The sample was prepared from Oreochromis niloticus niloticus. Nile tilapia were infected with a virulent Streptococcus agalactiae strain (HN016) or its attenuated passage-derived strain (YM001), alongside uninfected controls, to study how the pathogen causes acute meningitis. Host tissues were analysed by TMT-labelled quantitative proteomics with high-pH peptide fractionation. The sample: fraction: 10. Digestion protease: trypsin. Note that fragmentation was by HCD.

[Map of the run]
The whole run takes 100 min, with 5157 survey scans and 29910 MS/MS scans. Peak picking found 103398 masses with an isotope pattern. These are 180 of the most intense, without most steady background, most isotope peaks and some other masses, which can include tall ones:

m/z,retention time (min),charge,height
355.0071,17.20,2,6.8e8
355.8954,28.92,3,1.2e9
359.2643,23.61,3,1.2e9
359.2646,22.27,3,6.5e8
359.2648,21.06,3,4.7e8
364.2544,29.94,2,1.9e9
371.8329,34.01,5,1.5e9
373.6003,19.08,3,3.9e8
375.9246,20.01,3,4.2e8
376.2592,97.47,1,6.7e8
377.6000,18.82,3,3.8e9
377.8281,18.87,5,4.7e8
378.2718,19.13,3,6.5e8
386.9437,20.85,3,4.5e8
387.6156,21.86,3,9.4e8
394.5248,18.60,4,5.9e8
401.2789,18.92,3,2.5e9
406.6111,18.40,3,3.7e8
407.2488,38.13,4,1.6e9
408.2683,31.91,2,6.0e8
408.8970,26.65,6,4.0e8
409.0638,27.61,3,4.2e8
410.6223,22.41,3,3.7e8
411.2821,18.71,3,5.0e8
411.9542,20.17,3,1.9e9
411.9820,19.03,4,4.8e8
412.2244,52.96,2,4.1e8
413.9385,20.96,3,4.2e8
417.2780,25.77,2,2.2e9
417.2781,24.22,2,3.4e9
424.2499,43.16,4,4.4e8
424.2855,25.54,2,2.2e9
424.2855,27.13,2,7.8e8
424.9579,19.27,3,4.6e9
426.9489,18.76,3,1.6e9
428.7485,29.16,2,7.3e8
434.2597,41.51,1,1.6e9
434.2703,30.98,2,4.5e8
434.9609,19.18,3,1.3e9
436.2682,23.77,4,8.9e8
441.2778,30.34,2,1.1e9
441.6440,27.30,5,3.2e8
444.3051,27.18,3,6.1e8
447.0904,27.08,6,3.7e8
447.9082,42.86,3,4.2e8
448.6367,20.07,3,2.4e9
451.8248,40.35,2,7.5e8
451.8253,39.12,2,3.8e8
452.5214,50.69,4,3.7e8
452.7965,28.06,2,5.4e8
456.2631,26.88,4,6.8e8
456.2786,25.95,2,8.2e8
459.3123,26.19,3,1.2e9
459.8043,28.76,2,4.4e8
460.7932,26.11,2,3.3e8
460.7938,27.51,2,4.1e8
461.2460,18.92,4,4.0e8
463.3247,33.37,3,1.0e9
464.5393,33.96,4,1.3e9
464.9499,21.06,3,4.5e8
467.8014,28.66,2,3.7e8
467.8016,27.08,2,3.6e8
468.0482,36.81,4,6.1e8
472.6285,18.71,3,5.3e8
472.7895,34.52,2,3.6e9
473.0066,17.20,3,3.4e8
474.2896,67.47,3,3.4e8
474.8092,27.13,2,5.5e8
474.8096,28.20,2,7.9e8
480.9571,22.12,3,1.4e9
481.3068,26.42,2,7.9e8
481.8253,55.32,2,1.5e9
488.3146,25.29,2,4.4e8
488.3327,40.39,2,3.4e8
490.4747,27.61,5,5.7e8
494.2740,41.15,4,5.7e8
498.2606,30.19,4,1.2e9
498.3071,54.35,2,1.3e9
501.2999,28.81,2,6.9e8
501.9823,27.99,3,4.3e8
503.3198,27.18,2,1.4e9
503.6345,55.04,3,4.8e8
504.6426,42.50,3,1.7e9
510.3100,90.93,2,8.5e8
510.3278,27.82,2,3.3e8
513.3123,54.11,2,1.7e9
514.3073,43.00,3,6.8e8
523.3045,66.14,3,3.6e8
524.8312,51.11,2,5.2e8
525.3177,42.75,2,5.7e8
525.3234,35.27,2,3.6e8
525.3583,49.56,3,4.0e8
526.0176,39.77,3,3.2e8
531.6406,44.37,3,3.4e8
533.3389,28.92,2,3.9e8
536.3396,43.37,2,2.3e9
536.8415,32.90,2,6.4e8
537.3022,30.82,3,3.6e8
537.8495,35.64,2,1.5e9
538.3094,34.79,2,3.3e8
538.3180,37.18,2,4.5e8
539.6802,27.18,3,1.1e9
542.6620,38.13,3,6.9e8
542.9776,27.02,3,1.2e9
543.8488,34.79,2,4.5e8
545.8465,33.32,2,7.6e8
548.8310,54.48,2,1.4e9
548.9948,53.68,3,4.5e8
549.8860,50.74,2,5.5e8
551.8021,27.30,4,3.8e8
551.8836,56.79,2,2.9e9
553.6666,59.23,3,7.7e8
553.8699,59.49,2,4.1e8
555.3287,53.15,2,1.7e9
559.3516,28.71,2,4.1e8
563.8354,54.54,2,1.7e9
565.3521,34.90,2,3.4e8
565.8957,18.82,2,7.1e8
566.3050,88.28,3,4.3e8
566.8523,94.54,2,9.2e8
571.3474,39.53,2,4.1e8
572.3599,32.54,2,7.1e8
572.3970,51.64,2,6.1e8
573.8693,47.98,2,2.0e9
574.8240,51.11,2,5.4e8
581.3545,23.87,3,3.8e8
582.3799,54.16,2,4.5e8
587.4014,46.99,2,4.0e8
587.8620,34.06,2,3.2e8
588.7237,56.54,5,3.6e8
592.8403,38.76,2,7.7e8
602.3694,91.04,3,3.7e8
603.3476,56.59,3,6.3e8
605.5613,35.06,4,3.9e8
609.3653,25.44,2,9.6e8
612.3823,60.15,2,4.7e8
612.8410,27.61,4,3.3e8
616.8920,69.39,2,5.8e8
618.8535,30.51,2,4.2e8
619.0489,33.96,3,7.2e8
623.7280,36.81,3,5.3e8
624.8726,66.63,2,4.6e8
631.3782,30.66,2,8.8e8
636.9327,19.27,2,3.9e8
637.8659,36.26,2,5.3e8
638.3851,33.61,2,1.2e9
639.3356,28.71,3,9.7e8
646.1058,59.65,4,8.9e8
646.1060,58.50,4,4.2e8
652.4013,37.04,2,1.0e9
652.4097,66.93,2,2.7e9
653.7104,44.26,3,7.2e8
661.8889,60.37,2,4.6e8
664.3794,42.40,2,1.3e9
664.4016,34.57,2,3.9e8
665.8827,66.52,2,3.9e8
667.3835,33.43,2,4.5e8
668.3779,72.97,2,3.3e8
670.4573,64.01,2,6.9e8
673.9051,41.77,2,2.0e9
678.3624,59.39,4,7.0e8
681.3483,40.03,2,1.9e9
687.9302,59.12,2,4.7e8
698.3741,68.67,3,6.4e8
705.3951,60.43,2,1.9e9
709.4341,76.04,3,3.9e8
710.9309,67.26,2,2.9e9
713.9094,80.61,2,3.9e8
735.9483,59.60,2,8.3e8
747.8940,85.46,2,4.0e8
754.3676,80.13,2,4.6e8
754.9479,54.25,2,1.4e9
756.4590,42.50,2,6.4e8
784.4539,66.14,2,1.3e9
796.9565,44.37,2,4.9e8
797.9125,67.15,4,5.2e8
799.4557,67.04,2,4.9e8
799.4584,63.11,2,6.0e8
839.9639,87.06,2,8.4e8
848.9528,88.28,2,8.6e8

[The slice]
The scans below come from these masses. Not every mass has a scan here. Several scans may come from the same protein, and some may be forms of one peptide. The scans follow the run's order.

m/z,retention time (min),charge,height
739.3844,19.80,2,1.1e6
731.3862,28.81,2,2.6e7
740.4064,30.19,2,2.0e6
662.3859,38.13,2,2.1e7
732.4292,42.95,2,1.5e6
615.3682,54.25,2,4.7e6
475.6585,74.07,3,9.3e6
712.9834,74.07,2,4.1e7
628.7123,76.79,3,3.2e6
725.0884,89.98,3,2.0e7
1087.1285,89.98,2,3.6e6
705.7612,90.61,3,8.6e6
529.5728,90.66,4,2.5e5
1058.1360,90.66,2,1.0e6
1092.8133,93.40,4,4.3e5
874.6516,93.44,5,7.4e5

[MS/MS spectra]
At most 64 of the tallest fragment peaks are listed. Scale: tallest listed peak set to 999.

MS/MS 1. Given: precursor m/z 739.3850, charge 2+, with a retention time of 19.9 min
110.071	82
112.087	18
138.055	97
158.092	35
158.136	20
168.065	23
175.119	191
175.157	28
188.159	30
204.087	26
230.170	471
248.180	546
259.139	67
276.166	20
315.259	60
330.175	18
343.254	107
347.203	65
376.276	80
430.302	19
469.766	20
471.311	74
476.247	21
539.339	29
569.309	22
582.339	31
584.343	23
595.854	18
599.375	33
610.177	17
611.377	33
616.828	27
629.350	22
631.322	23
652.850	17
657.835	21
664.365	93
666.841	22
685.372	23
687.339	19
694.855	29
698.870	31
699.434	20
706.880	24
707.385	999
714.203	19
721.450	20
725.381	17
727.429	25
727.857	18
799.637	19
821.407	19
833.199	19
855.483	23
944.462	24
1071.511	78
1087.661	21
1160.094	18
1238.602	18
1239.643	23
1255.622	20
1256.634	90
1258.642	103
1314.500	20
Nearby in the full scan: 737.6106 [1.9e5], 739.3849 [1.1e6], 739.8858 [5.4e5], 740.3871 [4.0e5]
Possible sequences: {"(+229.16)-LQQQQM(+15.99)EATR": 0.99}
Assignments: 112.087 -> R-NH3 immonium, 158.092 -> y1-NH3, 175.119 -> y1, 230.170 -> cleaved tag, 259.139 -> y2-NH3, 276.166 -> y2, 315.259 -> a1, 330.175 -> y3-NH3, 343.254 -> b1, 347.203 -> y3, 471.311 -> b2, 476.247 -> y4, 582.339 -> b3-NH3, 599.375 -> b3, 687.339 -> y6-CH4SO, 699.434 -> a4, 707.385 -> parent-CH4SO^2, 727.429 -> b4, 855.483 -> b5, 1071.511 -> y9-CH4SO

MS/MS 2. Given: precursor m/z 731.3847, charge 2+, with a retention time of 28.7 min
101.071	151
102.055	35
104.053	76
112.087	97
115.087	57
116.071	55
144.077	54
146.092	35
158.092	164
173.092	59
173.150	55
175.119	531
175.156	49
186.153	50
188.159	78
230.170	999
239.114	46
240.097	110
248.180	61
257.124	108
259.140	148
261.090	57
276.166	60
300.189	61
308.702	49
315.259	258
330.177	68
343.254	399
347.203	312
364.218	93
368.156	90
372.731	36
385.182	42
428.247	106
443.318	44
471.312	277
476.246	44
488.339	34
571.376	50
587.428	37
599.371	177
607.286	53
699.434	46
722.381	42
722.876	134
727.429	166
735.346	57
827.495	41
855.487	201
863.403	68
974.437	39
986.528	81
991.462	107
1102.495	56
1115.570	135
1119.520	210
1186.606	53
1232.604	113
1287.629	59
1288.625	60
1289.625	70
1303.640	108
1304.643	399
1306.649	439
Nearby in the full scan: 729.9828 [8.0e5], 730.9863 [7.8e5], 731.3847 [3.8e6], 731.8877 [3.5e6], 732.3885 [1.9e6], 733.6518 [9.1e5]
Relative to scan 1, the neutral mass is about 16.00 Da lighter. Recurring here: scan 1's b2, b3, b4, b5, y1, y2, y3 and y4.
Possible sequences: {"(+229.16)-LQQQQMEATR": 0.99}
Assignments: 101.071 -> Q immonium, 102.055 -> E immonium, 104.053 -> M immonium, 112.087 -> R-NH3 immonium, 158.092 -> y1-NH3, 173.092 -> int. AT, 175.119 -> y1, 230.170 -> cleaved tag, 257.124 -> int. QQ, 259.140 -> y2-NH3, 261.090 -> int. ME, 276.166 -> y2, 315.259 -> a1, 330.177 -> y3-NH3, 343.254 -> b1, 347.203 -> y3, 385.182 -> int. QQQ, 443.318 -> a2, 471.312 -> b2, 476.246 -> y4, 571.376 -> a3, 599.371 -> b3, 607.286 -> y5, 699.434 -> a4, 722.381 -> parent-H2O^2, 722.876 -> parent-NH3^2, 727.429 -> b4, 735.346 -> y6, 827.495 -> a5, 855.487 -> b5, 863.403 -> y7, 974.437 -> y8-NH3, 986.528 -> b6, 991.462 -> y8, 1102.495 -> y9-NH3, 1115.570 -> b7, 1119.520 -> y9, 1186.606 -> b8

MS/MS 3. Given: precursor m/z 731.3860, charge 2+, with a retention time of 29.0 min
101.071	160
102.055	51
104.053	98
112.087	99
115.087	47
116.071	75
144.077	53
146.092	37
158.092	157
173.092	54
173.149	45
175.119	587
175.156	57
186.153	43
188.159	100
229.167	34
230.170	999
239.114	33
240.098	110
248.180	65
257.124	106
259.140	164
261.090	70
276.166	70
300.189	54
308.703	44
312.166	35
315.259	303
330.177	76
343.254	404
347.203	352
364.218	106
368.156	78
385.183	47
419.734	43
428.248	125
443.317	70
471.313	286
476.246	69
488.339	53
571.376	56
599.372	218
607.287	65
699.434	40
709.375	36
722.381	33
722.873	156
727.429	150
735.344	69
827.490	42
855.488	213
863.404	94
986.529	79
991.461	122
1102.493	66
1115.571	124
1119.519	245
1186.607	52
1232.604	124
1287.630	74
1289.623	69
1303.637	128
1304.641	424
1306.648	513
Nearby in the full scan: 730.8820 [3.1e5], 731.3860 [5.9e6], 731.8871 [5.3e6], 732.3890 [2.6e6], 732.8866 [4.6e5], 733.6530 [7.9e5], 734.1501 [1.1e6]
The same precursor as scan 2 and at about the same time. The peaks in common include that scan's y2, y3, y4, y5, y6, y7, y8 and y9.
Possible sequences: {"(+229.16)-LQQQQMEATR": 0.99}
Assignments: 101.071 -> Q immonium, 102.055 -> E immonium, 104.053 -> M immonium, 112.087 -> R-NH3 immonium, 158.092 -> y1-NH3, 173.092 -> int. AT, 175.119 -> y1, 230.170 -> cleaved tag, 257.124 -> int. QQ, 259.140 -> y2-NH3, 261.090 -> int. ME, 276.166 -> y2, 315.259 -> a1, 330.177 -> y3-NH3, 343.254 -> b1, 347.203 -> y3, 385.183 -> int. QQQ, 443.317 -> a2, 471.313 -> b2, 476.246 -> y4, 571.376 -> a3, 599.372 -> b3, 607.287 -> y5, 699.434 -> a4, 722.381 -> parent-H2O^2, 722.873 -> parent-NH3^2, 727.429 -> b4, 735.344 -> y6, 827.490 -> a5, 855.488 -> b5, 863.404 -> y7, 986.529 -> b6, 991.461 -> y8, 1102.493 -> y9-NH3, 1115.571 -> b7, 1119.519 -> y9, 1186.607 -> b8

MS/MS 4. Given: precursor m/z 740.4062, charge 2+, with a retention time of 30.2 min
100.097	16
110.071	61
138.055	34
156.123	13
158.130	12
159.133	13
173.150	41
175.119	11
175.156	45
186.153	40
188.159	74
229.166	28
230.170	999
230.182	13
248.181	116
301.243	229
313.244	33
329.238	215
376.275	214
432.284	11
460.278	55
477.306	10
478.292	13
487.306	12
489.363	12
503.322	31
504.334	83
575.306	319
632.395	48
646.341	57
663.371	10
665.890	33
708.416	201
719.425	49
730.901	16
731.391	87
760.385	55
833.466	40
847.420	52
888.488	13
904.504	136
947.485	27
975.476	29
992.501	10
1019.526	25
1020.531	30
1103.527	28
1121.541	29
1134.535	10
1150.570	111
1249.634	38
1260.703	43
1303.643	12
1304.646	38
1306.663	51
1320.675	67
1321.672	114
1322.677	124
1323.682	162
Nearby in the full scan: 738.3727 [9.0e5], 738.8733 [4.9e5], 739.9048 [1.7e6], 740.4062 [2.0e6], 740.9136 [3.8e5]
Possible sequences: none found

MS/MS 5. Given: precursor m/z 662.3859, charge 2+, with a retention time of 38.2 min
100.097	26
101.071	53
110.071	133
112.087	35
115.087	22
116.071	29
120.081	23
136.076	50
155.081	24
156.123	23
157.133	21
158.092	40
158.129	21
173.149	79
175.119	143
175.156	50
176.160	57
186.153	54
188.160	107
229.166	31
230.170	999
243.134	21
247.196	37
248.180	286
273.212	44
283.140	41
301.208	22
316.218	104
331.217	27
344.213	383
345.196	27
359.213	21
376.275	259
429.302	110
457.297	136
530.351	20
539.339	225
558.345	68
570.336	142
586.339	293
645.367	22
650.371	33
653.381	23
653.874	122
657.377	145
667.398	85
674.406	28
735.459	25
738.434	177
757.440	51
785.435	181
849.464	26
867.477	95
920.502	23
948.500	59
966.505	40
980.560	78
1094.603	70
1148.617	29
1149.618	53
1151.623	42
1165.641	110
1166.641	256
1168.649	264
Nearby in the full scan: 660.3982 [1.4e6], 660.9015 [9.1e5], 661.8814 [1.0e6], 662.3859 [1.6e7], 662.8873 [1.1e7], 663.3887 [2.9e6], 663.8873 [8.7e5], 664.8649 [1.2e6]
Possible sequences: {"(+229.16)-NLEAQYK(+229.16)": 0.99}
Assignments: 101.071 -> Q immonium, 136.076 -> Y immonium, 230.170 -> cleaved tag, 243.134 -> int. LE, 316.218 -> a1, 344.213 -> b1, 376.275 -> y1, 429.302 -> a2, 457.297 -> b2, 539.339 -> y2, 558.345 -> a3, 586.339 -> b3, 650.371 -> y3-NH3, 653.381 -> parent-H2O^2, 653.874 -> parent-NH3^2, 657.377 -> b4, 667.398 -> y3, 738.434 -> y4, 757.440 -> a5, 785.435 -> b5, 849.464 -> y5-H2O, 867.477 -> y5, 920.502 -> a6, 948.500 -> b6, 980.560 -> y6

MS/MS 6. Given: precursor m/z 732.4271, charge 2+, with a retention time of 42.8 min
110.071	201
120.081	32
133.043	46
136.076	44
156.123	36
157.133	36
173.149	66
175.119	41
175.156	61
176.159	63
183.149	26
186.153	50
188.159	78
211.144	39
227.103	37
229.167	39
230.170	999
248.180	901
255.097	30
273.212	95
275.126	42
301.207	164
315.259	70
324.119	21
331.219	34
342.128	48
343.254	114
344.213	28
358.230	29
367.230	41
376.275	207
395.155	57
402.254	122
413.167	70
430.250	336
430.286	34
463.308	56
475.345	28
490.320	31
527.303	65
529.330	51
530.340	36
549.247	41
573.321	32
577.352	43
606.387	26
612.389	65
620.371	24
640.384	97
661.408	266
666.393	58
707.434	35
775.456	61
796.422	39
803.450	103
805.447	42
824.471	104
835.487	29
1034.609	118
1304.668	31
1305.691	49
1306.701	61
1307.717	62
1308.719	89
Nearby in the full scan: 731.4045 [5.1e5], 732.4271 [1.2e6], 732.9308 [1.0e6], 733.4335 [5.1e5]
Possible sequences: {"(+229.16)-AEPIYPTSK(+229.16)": 0.99}
Assignments: 136.076 -> Y immonium, 230.170 -> cleaved tag, 273.212 -> a1, 301.207 -> b1, 376.275 -> y1, 402.254 -> a2, 430.250 -> b2, 463.308 -> y2, 527.303 -> b3, 573.321 -> y8-H2O^2, 612.389 -> a4, 640.384 -> b4, 661.408 -> y4, 775.456 -> a5, 803.450 -> b5, 824.471 -> y5, 1034.609 -> y7

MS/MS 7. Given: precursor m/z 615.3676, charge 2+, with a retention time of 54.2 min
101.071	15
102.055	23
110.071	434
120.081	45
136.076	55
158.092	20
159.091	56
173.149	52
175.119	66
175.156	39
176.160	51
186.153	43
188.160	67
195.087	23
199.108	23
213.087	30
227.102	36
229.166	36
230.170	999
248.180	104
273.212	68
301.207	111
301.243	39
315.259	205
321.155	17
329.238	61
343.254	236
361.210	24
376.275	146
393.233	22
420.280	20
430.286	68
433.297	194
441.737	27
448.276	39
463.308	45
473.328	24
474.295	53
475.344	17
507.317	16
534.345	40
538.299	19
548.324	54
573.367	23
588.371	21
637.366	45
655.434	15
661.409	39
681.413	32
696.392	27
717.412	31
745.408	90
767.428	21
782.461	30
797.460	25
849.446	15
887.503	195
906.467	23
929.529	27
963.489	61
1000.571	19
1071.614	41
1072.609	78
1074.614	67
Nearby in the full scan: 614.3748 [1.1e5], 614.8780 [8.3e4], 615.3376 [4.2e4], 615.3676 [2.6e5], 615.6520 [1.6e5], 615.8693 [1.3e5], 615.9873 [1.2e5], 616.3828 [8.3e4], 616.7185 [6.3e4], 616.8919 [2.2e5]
Possible sequences: {"(+229.16)-AFTFASK(+229.16)": 0.90}
Assignments: 120.081 -> F immonium, 230.170 -> cleaved tag, 273.212 -> a1, 301.207 -> b1, 376.275 -> y1, 420.280 -> a2, 448.276 -> b2, 463.308 -> y2, 534.345 -> y3, 681.413 -> y4, 696.392 -> b4, 767.428 -> b5, 782.461 -> y5, 929.529 -> y6

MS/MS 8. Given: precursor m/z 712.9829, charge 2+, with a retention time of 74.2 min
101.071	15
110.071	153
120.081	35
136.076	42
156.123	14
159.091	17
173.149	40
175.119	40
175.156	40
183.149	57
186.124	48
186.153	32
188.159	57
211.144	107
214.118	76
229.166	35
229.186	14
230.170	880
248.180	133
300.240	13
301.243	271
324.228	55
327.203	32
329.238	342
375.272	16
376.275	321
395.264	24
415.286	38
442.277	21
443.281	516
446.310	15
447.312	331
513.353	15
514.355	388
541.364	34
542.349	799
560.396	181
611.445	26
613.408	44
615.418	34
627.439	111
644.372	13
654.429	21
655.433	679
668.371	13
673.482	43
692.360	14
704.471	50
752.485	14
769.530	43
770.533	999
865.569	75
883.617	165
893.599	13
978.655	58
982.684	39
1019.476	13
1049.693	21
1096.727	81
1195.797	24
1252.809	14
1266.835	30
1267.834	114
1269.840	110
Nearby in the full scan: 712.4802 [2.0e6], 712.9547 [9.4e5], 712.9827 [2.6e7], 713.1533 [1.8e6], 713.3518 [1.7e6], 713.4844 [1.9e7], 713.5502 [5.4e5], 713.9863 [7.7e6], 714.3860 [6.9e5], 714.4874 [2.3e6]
Possible sequences: {"(+229.16)-VNVIPLIAK(+229.16)": 0.99}
Assignments: 183.149 -> int. IP-CO, 186.124 -> int. NV-CO, 211.144 -> int. IP, 214.118 -> int. NV, 230.170 -> cleaved tag, 301.243 -> a1, 324.228 -> int. IPL, 327.203 -> int. NVI, 329.238 -> b1, 376.275 -> y1, 395.264 -> int. PLIA, 415.286 -> a2, 443.281 -> b2, 447.312 -> y2, 514.355 -> a3, 542.349 -> b3, 560.396 -> y3, 627.439 -> a4, 655.433 -> b4, 673.482 -> y4, 704.471 -> parent-NH3^2, 752.485 -> b5, 770.533 -> y5, 865.569 -> b6, 883.617 -> y6, 978.655 -> b7, 982.684 -> y7, 1049.693 -> b8, 1096.727 -> y8

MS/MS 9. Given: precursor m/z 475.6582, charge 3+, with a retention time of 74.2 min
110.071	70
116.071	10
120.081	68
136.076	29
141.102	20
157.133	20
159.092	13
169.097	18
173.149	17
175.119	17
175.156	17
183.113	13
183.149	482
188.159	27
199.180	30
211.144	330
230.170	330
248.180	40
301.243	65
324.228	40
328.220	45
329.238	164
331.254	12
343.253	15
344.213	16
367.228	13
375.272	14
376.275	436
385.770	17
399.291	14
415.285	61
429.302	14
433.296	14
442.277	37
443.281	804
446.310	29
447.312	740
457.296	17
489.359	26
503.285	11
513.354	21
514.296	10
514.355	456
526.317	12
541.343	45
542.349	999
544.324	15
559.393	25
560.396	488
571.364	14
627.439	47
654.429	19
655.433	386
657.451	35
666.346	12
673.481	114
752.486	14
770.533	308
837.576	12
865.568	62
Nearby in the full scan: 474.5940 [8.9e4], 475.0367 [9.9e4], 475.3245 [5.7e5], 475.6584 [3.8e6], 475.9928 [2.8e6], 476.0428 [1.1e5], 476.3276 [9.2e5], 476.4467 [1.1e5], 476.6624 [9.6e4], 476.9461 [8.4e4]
Same neutral mass as scan 8, at another charge and at about the same time. The peaks in common include scan 8's b4, b5, b6, y1, y2, y3, y4 and y5.
Possible sequences: {"(+229.16)-VNVIPLIAK(+229.16)": 0.99}
Assignments: 183.149 -> int. IP-CO, 211.144 -> int. IP, 230.170 -> cleaved tag, 301.243 -> a1, 324.228 -> int. IPL, 329.238 -> b1, 376.275 -> y1, 385.770 -> y5^2, 415.285 -> a2, 429.302 -> y2-H2O, 443.281 -> b2, 447.312 -> y2, 514.355 -> a3, 542.349 -> b3, 560.396 -> y3, 627.439 -> a4, 655.433 -> b4, 673.481 -> y4, 752.486 -> b5, 770.533 -> y5, 837.576 -> a6, 865.568 -> b6

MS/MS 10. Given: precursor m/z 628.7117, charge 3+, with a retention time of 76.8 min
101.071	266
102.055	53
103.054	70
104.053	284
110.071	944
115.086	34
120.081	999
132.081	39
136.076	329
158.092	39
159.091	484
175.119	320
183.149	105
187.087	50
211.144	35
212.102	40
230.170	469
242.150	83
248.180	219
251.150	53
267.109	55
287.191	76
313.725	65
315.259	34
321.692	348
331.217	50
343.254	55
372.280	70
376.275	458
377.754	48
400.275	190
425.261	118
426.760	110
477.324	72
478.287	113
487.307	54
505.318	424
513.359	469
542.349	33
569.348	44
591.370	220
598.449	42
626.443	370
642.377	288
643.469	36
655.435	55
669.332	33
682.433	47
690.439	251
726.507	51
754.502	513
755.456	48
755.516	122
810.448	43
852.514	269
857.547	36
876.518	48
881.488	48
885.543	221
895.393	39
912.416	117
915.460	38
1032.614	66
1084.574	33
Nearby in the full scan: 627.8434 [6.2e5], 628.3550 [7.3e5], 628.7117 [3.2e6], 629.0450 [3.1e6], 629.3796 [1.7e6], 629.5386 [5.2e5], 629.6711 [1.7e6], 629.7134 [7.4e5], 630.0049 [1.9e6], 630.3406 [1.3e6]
Possible sequences: {"(+229.16)-GILIQMFPLHEK(+229.16)": 0.99}
Assignments: 101.071 -> Q immonium, 102.055 -> E immonium, 104.053 -> M immonium, 110.071 -> H immonium, 120.081 -> F immonium, 183.149 -> int. PL-CO, 211.144 -> int. PL, 230.170 -> cleaved tag, 242.150 -> int. IQ, 251.150 -> int. LH, 267.109 -> int. HE, 287.191 -> b1, 321.692 -> y3^2, 372.280 -> a2, 376.275 -> y1, 400.275 -> b2, 426.760 -> y5^2, 487.307 -> y2-H2O, 505.318 -> y2, 513.359 -> b3, 598.449 -> a4, 626.443 -> b4, 642.377 -> y3, 726.507 -> a5, 754.502 -> b5, 755.456 -> y4, 852.514 -> y5, 857.547 -> a6, 885.543 -> b6, 1032.614 -> b7
Looks chimeric with: (+229.16)-TFLVWVNEEDHLR (3+), giving 175.119 -> y1, 425.261 -> y3, 478.287 -> b2, 591.370 -> b3, 669.332 -> y5, 690.439 -> b4, 876.518 -> b5, 912.416 -> y7

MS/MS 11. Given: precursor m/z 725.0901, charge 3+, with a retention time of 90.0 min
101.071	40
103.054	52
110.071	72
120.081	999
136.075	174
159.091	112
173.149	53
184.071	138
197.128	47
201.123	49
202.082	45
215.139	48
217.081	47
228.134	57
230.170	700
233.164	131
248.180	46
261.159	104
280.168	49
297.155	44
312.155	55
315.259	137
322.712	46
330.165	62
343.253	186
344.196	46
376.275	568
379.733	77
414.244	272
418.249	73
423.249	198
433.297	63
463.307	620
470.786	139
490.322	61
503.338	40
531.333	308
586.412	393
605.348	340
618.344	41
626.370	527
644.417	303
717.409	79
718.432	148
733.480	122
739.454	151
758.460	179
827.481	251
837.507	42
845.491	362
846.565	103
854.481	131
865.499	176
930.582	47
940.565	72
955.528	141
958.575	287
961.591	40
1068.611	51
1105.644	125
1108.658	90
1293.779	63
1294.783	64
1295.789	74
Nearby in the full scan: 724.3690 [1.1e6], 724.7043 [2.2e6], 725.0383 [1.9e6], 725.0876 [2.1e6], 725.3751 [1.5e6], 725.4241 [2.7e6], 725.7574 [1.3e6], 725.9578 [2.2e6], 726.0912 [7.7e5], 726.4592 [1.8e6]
Possible sequences: {"(+229.16)-STLINSLFLTDLYSK(+229.16)": 0.99}
Assignments: 120.081 -> F immonium, 136.075 -> Y immonium, 184.071 -> int. NS-H2O, 197.128 -> int. TL-H2O, 201.123 -> int. SL, 202.082 -> int. NS, 215.139 -> int. TL, 217.081 -> int. TD, 228.134 -> int. IN, 230.170 -> cleaved tag, 233.164 -> int. LF-CO, 261.159 -> int. LF, 312.155 -> int. LTD-H2O, 330.165 -> int. LTD, 376.275 -> y1, 418.249 -> b2, 463.307 -> y2, 503.338 -> a3, 531.333 -> b3, 626.370 -> y3, 644.417 -> b4, 739.454 -> y4, 758.460 -> b5, 827.481 -> b6-H2O, 845.491 -> b6, 854.481 -> y5, 930.582 -> a7, 940.565 -> b7-H2O, 955.528 -> y6, 958.575 -> b7, 1068.611 -> y7, 1105.644 -> b8
Looks chimeric with: (+229.16)-IFDLFPLK(+229.16) (2+), giving 490.322 -> b2, 586.412 -> y3, 605.348 -> b3, 718.432 -> b4, 733.480 -> y4, 846.565 -> y5, 865.499 -> b5, 961.591 -> y6, 1108.658 -> y7

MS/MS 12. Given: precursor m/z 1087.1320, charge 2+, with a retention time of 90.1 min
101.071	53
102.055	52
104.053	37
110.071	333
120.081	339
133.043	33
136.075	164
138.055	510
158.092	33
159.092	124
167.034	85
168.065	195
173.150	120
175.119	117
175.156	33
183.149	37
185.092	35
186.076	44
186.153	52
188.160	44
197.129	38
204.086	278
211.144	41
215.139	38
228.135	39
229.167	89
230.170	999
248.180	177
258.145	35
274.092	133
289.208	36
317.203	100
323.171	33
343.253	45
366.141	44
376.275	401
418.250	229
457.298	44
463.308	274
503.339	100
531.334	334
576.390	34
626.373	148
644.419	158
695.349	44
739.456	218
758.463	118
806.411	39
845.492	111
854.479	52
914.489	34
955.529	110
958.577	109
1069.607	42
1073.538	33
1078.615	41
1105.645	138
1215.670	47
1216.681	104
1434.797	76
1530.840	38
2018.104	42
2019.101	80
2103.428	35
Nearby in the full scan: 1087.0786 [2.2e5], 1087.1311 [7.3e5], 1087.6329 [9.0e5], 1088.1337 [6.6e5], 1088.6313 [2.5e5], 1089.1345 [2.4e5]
The same neutral mass as scan 11, in a different charge state and at about the same time. Recurring here: that scan's b7, b8, y1, y2, y3, y4, y5 and y6.
Possible sequences: {"(+229.16)-STLINSLFLTDLYSK(+229.16)": 0.99}
Assignments: 120.081 -> F immonium, 136.075 -> Y immonium, 197.129 -> int. TL-H2O, 215.139 -> int. TL, 228.135 -> int. IN, 230.170 -> cleaved tag, 289.208 -> a1, 317.203 -> b1, 376.275 -> y1, 418.250 -> b2, 463.308 -> y2, 503.339 -> a3, 531.334 -> b3, 626.373 -> y3, 644.419 -> b4, 739.456 -> y4, 758.463 -> b5, 845.492 -> b6, 854.479 -> y5, 955.529 -> y6, 958.577 -> b7, 1078.615 -> parent-NH3^2, 1105.645 -> b8, 1215.670 -> y8, 1434.797 -> b11

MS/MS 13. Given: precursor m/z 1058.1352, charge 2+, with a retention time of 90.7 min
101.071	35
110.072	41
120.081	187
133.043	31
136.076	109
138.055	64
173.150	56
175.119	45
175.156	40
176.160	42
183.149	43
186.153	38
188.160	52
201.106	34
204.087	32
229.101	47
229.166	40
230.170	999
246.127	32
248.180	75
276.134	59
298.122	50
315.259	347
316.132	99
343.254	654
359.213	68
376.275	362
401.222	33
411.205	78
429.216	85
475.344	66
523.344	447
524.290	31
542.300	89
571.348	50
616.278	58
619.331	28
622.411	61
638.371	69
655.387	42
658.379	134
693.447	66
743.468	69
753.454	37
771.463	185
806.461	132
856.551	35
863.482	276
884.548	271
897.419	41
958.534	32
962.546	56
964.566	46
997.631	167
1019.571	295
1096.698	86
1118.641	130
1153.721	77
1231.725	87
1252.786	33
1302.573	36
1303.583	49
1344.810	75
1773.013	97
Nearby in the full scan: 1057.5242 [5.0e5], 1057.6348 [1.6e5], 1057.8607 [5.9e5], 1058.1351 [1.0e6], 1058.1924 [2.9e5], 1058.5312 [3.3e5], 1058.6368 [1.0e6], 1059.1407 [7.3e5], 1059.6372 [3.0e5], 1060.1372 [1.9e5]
Possible sequences: {"(+229.16)-LPMSIIIVGVGPADFK(+229.16)": 0.99}
Assignments: 120.081 -> F immonium, 201.106 -> int. PM-CO, 229.101 -> int. PM, 230.170 -> cleaved tag, 298.122 -> int. PMS-H2O, 315.259 -> a1, 316.132 -> int. PMS, 343.254 -> b1, 376.275 -> y1, 429.216 -> int. PMSI, 523.344 -> y2, 542.300 -> int. PMSII, 571.348 -> b3, 638.371 -> y3, 655.387 -> int. PMSIII, 658.379 -> b4, 743.468 -> a5, 753.454 -> b5-H2O, 771.463 -> b5, 806.461 -> y5, 856.551 -> a6, 863.482 -> y6, 884.548 -> b6, 962.546 -> y7, 997.631 -> b7, 1019.571 -> y8, 1096.698 -> b8, 1118.641 -> y9, 1153.721 -> b9, 1231.725 -> y10, 1252.786 -> b10, 1344.810 -> y11, 1773.013 -> y15

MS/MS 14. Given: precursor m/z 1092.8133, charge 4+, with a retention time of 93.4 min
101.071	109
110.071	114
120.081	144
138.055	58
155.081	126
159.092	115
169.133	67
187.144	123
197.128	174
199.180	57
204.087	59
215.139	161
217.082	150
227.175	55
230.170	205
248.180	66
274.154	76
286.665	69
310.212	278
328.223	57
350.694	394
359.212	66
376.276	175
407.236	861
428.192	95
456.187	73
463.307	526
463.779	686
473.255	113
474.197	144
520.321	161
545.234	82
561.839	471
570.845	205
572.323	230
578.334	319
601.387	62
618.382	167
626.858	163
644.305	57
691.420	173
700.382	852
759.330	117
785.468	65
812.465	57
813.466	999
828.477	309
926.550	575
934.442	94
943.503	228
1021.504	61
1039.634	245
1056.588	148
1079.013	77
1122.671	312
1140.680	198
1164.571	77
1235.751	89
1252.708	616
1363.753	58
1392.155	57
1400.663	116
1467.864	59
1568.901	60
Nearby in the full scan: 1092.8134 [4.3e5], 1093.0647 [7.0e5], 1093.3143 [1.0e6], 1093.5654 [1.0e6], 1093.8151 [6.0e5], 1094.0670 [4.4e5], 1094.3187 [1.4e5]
Possible sequences: {"(+229.16)-EGGVQLLLTIVDTPGFGDAVDNSNC(+57.02)WQPVIDHIDSK(+229.16)": 0.99}
Assignments: 101.071 -> Q immonium, 110.071 -> H immonium, 120.081 -> F immonium, 155.081 -> int. PG, 159.092 -> W immonium, 169.133 -> int. PV-CO, 187.144 -> int. LT-CO, 197.128 -> int. PV, 199.180 -> int. LL-CO, 215.139 -> int. LT, 217.082 -> int. DT, 227.175 -> int. LL, 230.170 -> cleaved tag, 310.212 -> int. PVI, 328.223 -> int. LLT, 359.212 -> b1, 376.276 -> y1, 463.307 -> y2, 473.255 -> b3, 474.197 -> int. PGFGD, 545.234 -> int. PGFGDA, 572.323 -> b4, 578.334 -> y3, 626.858 -> y9^2, 691.420 -> y4, 700.382 -> b5, 785.468 -> a6, 813.466 -> b6, 828.477 -> y5, 926.550 -> b7, 943.503 -> y6, 1021.504 -> y15^2, 1039.634 -> b8, 1056.588 -> y7, 1079.013 -> y16^2, 1122.671 -> b9-H2O, 1140.680 -> b9, 1235.751 -> b10-H2O, 1252.708 -> y9, 1392.155 -> y23-NH3^2, 1400.663 -> y23^2, 1467.864 -> b12, 1568.901 -> b13

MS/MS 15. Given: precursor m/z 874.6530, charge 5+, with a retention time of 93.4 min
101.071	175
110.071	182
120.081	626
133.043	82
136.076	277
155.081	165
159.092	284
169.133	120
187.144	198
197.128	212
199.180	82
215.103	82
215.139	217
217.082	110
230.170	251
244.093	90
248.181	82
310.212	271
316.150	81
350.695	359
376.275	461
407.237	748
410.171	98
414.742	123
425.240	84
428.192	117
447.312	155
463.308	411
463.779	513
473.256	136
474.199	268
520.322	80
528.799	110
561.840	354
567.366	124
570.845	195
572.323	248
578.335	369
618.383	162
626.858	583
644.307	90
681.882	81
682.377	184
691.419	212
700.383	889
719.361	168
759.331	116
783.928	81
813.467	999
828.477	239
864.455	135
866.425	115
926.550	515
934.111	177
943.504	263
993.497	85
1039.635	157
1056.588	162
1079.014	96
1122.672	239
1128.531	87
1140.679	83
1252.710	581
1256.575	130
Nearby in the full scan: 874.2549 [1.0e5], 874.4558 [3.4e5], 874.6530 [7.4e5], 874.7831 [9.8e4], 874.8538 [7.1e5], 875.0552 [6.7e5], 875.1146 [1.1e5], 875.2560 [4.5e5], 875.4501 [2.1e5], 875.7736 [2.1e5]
Possible sequences: {"(+229.16)-EGGVQLLLTIVDTPGFGDAVDNSNC(+57.02)WQPVIDHIDSK(+229.16) with an M+1 precursor": 0.98}
Assignments: 101.071 -> Q immonium, 110.071 -> H immonium, 120.081 -> F immonium, 133.043 -> C(cam) immonium, 155.081 -> int. PG, 159.092 -> W immonium, 169.133 -> int. PV-CO, 187.144 -> int. LT-CO, 197.128 -> int. PV, 215.103 -> int. VD, 215.139 -> int. LT, 217.082 -> int. DT, 230.170 -> cleaved tag, 244.093 -> int. GDA, 310.212 -> int. PVI, 316.150 -> int. VDT, 376.275 -> y1, 414.742 -> y5^2, 425.240 -> int. PVID, 463.308 -> y2, 473.256 -> b3, 474.199 -> int. PGFGD, 528.799 -> y7^2, 572.323 -> b4, 578.335 -> y3, 626.858 -> y9^2, 681.882 -> y10-H2O^2, 682.377 -> b5-H2O, 691.419 -> y4, 700.383 -> b5, 783.928 -> y11^2, 813.467 -> b6, 828.477 -> y5, 926.550 -> b7, 934.111 -> y23^3, 943.504 -> y6, 1039.635 -> b8, 1056.588 -> y7, 1079.014 -> y16^2, 1122.672 -> b9-H2O, 1140.679 -> b9, 1252.710 -> y9

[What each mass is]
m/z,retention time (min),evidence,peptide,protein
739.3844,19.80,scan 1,(+229.16)-LQQQQM(+15.99)EATR,SEPTIN7
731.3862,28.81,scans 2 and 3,(+229.16)-LQQQQMEATR,SEPTIN7
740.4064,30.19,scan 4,unknown,-
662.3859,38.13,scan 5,(+229.16)-NLEAQYK(+229.16),a variant or close relative of SEPTIN7
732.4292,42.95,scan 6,(+229.16)-AEPIYPTSK(+229.16),ANO10
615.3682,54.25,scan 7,(+229.16)-AFTFASK(+229.16),ANO10
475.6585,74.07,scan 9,(+229.16)-VNVIPLIAK(+229.16),SEPTIN7
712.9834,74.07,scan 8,(+229.16)-VNVIPLIAK(+229.16),SEPTIN7
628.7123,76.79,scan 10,(+229.16)-GILIQMFPLHEK(+229.16),ANO10
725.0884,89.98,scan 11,(+229.16)-STLINSLFLTDLYSK(+229.16),a variant or close relative of SEPTIN7
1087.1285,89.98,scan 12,(+229.16)-STLINSLFLTDLYSK(+229.16),a variant or close relative of SEPTIN7
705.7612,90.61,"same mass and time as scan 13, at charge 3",(+229.16)-LPMSIIIVGVGPADFK(+229.16),CPNE1
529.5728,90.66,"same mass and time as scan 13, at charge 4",(+229.16)-LPMSIIIVGVGPADFK(+229.16),CPNE1
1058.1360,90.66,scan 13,(+229.16)-LPMSIIIVGVGPADFK(+229.16),CPNE1
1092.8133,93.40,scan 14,(+229.16)-EGGVQLLLTIVDTPGFGDAVDNSNC(+57.02)WQPVIDHIDSK(+229.16),SEPTIN7
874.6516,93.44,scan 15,(+229.16)-EGGVQLLLTIVDTPGFGDAVDNSNC(+57.02)WQPVIDHIDSK(+229.16) with an M+1 precursor,SEPTIN7

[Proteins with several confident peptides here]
- Scans 1, 2, 3, 5, 8, 9, 11, 12, 14 and 15: 5 peptides of Septin (SEPTIN7, A0A669ED25) or of its close relatives.
- Scans 6, 7 and 10: 3 peptides of Anoctamin (ANO10, A0A669ETT8). These scans cover residues 98-104, 164-175 and 300-308 of its 687 residues.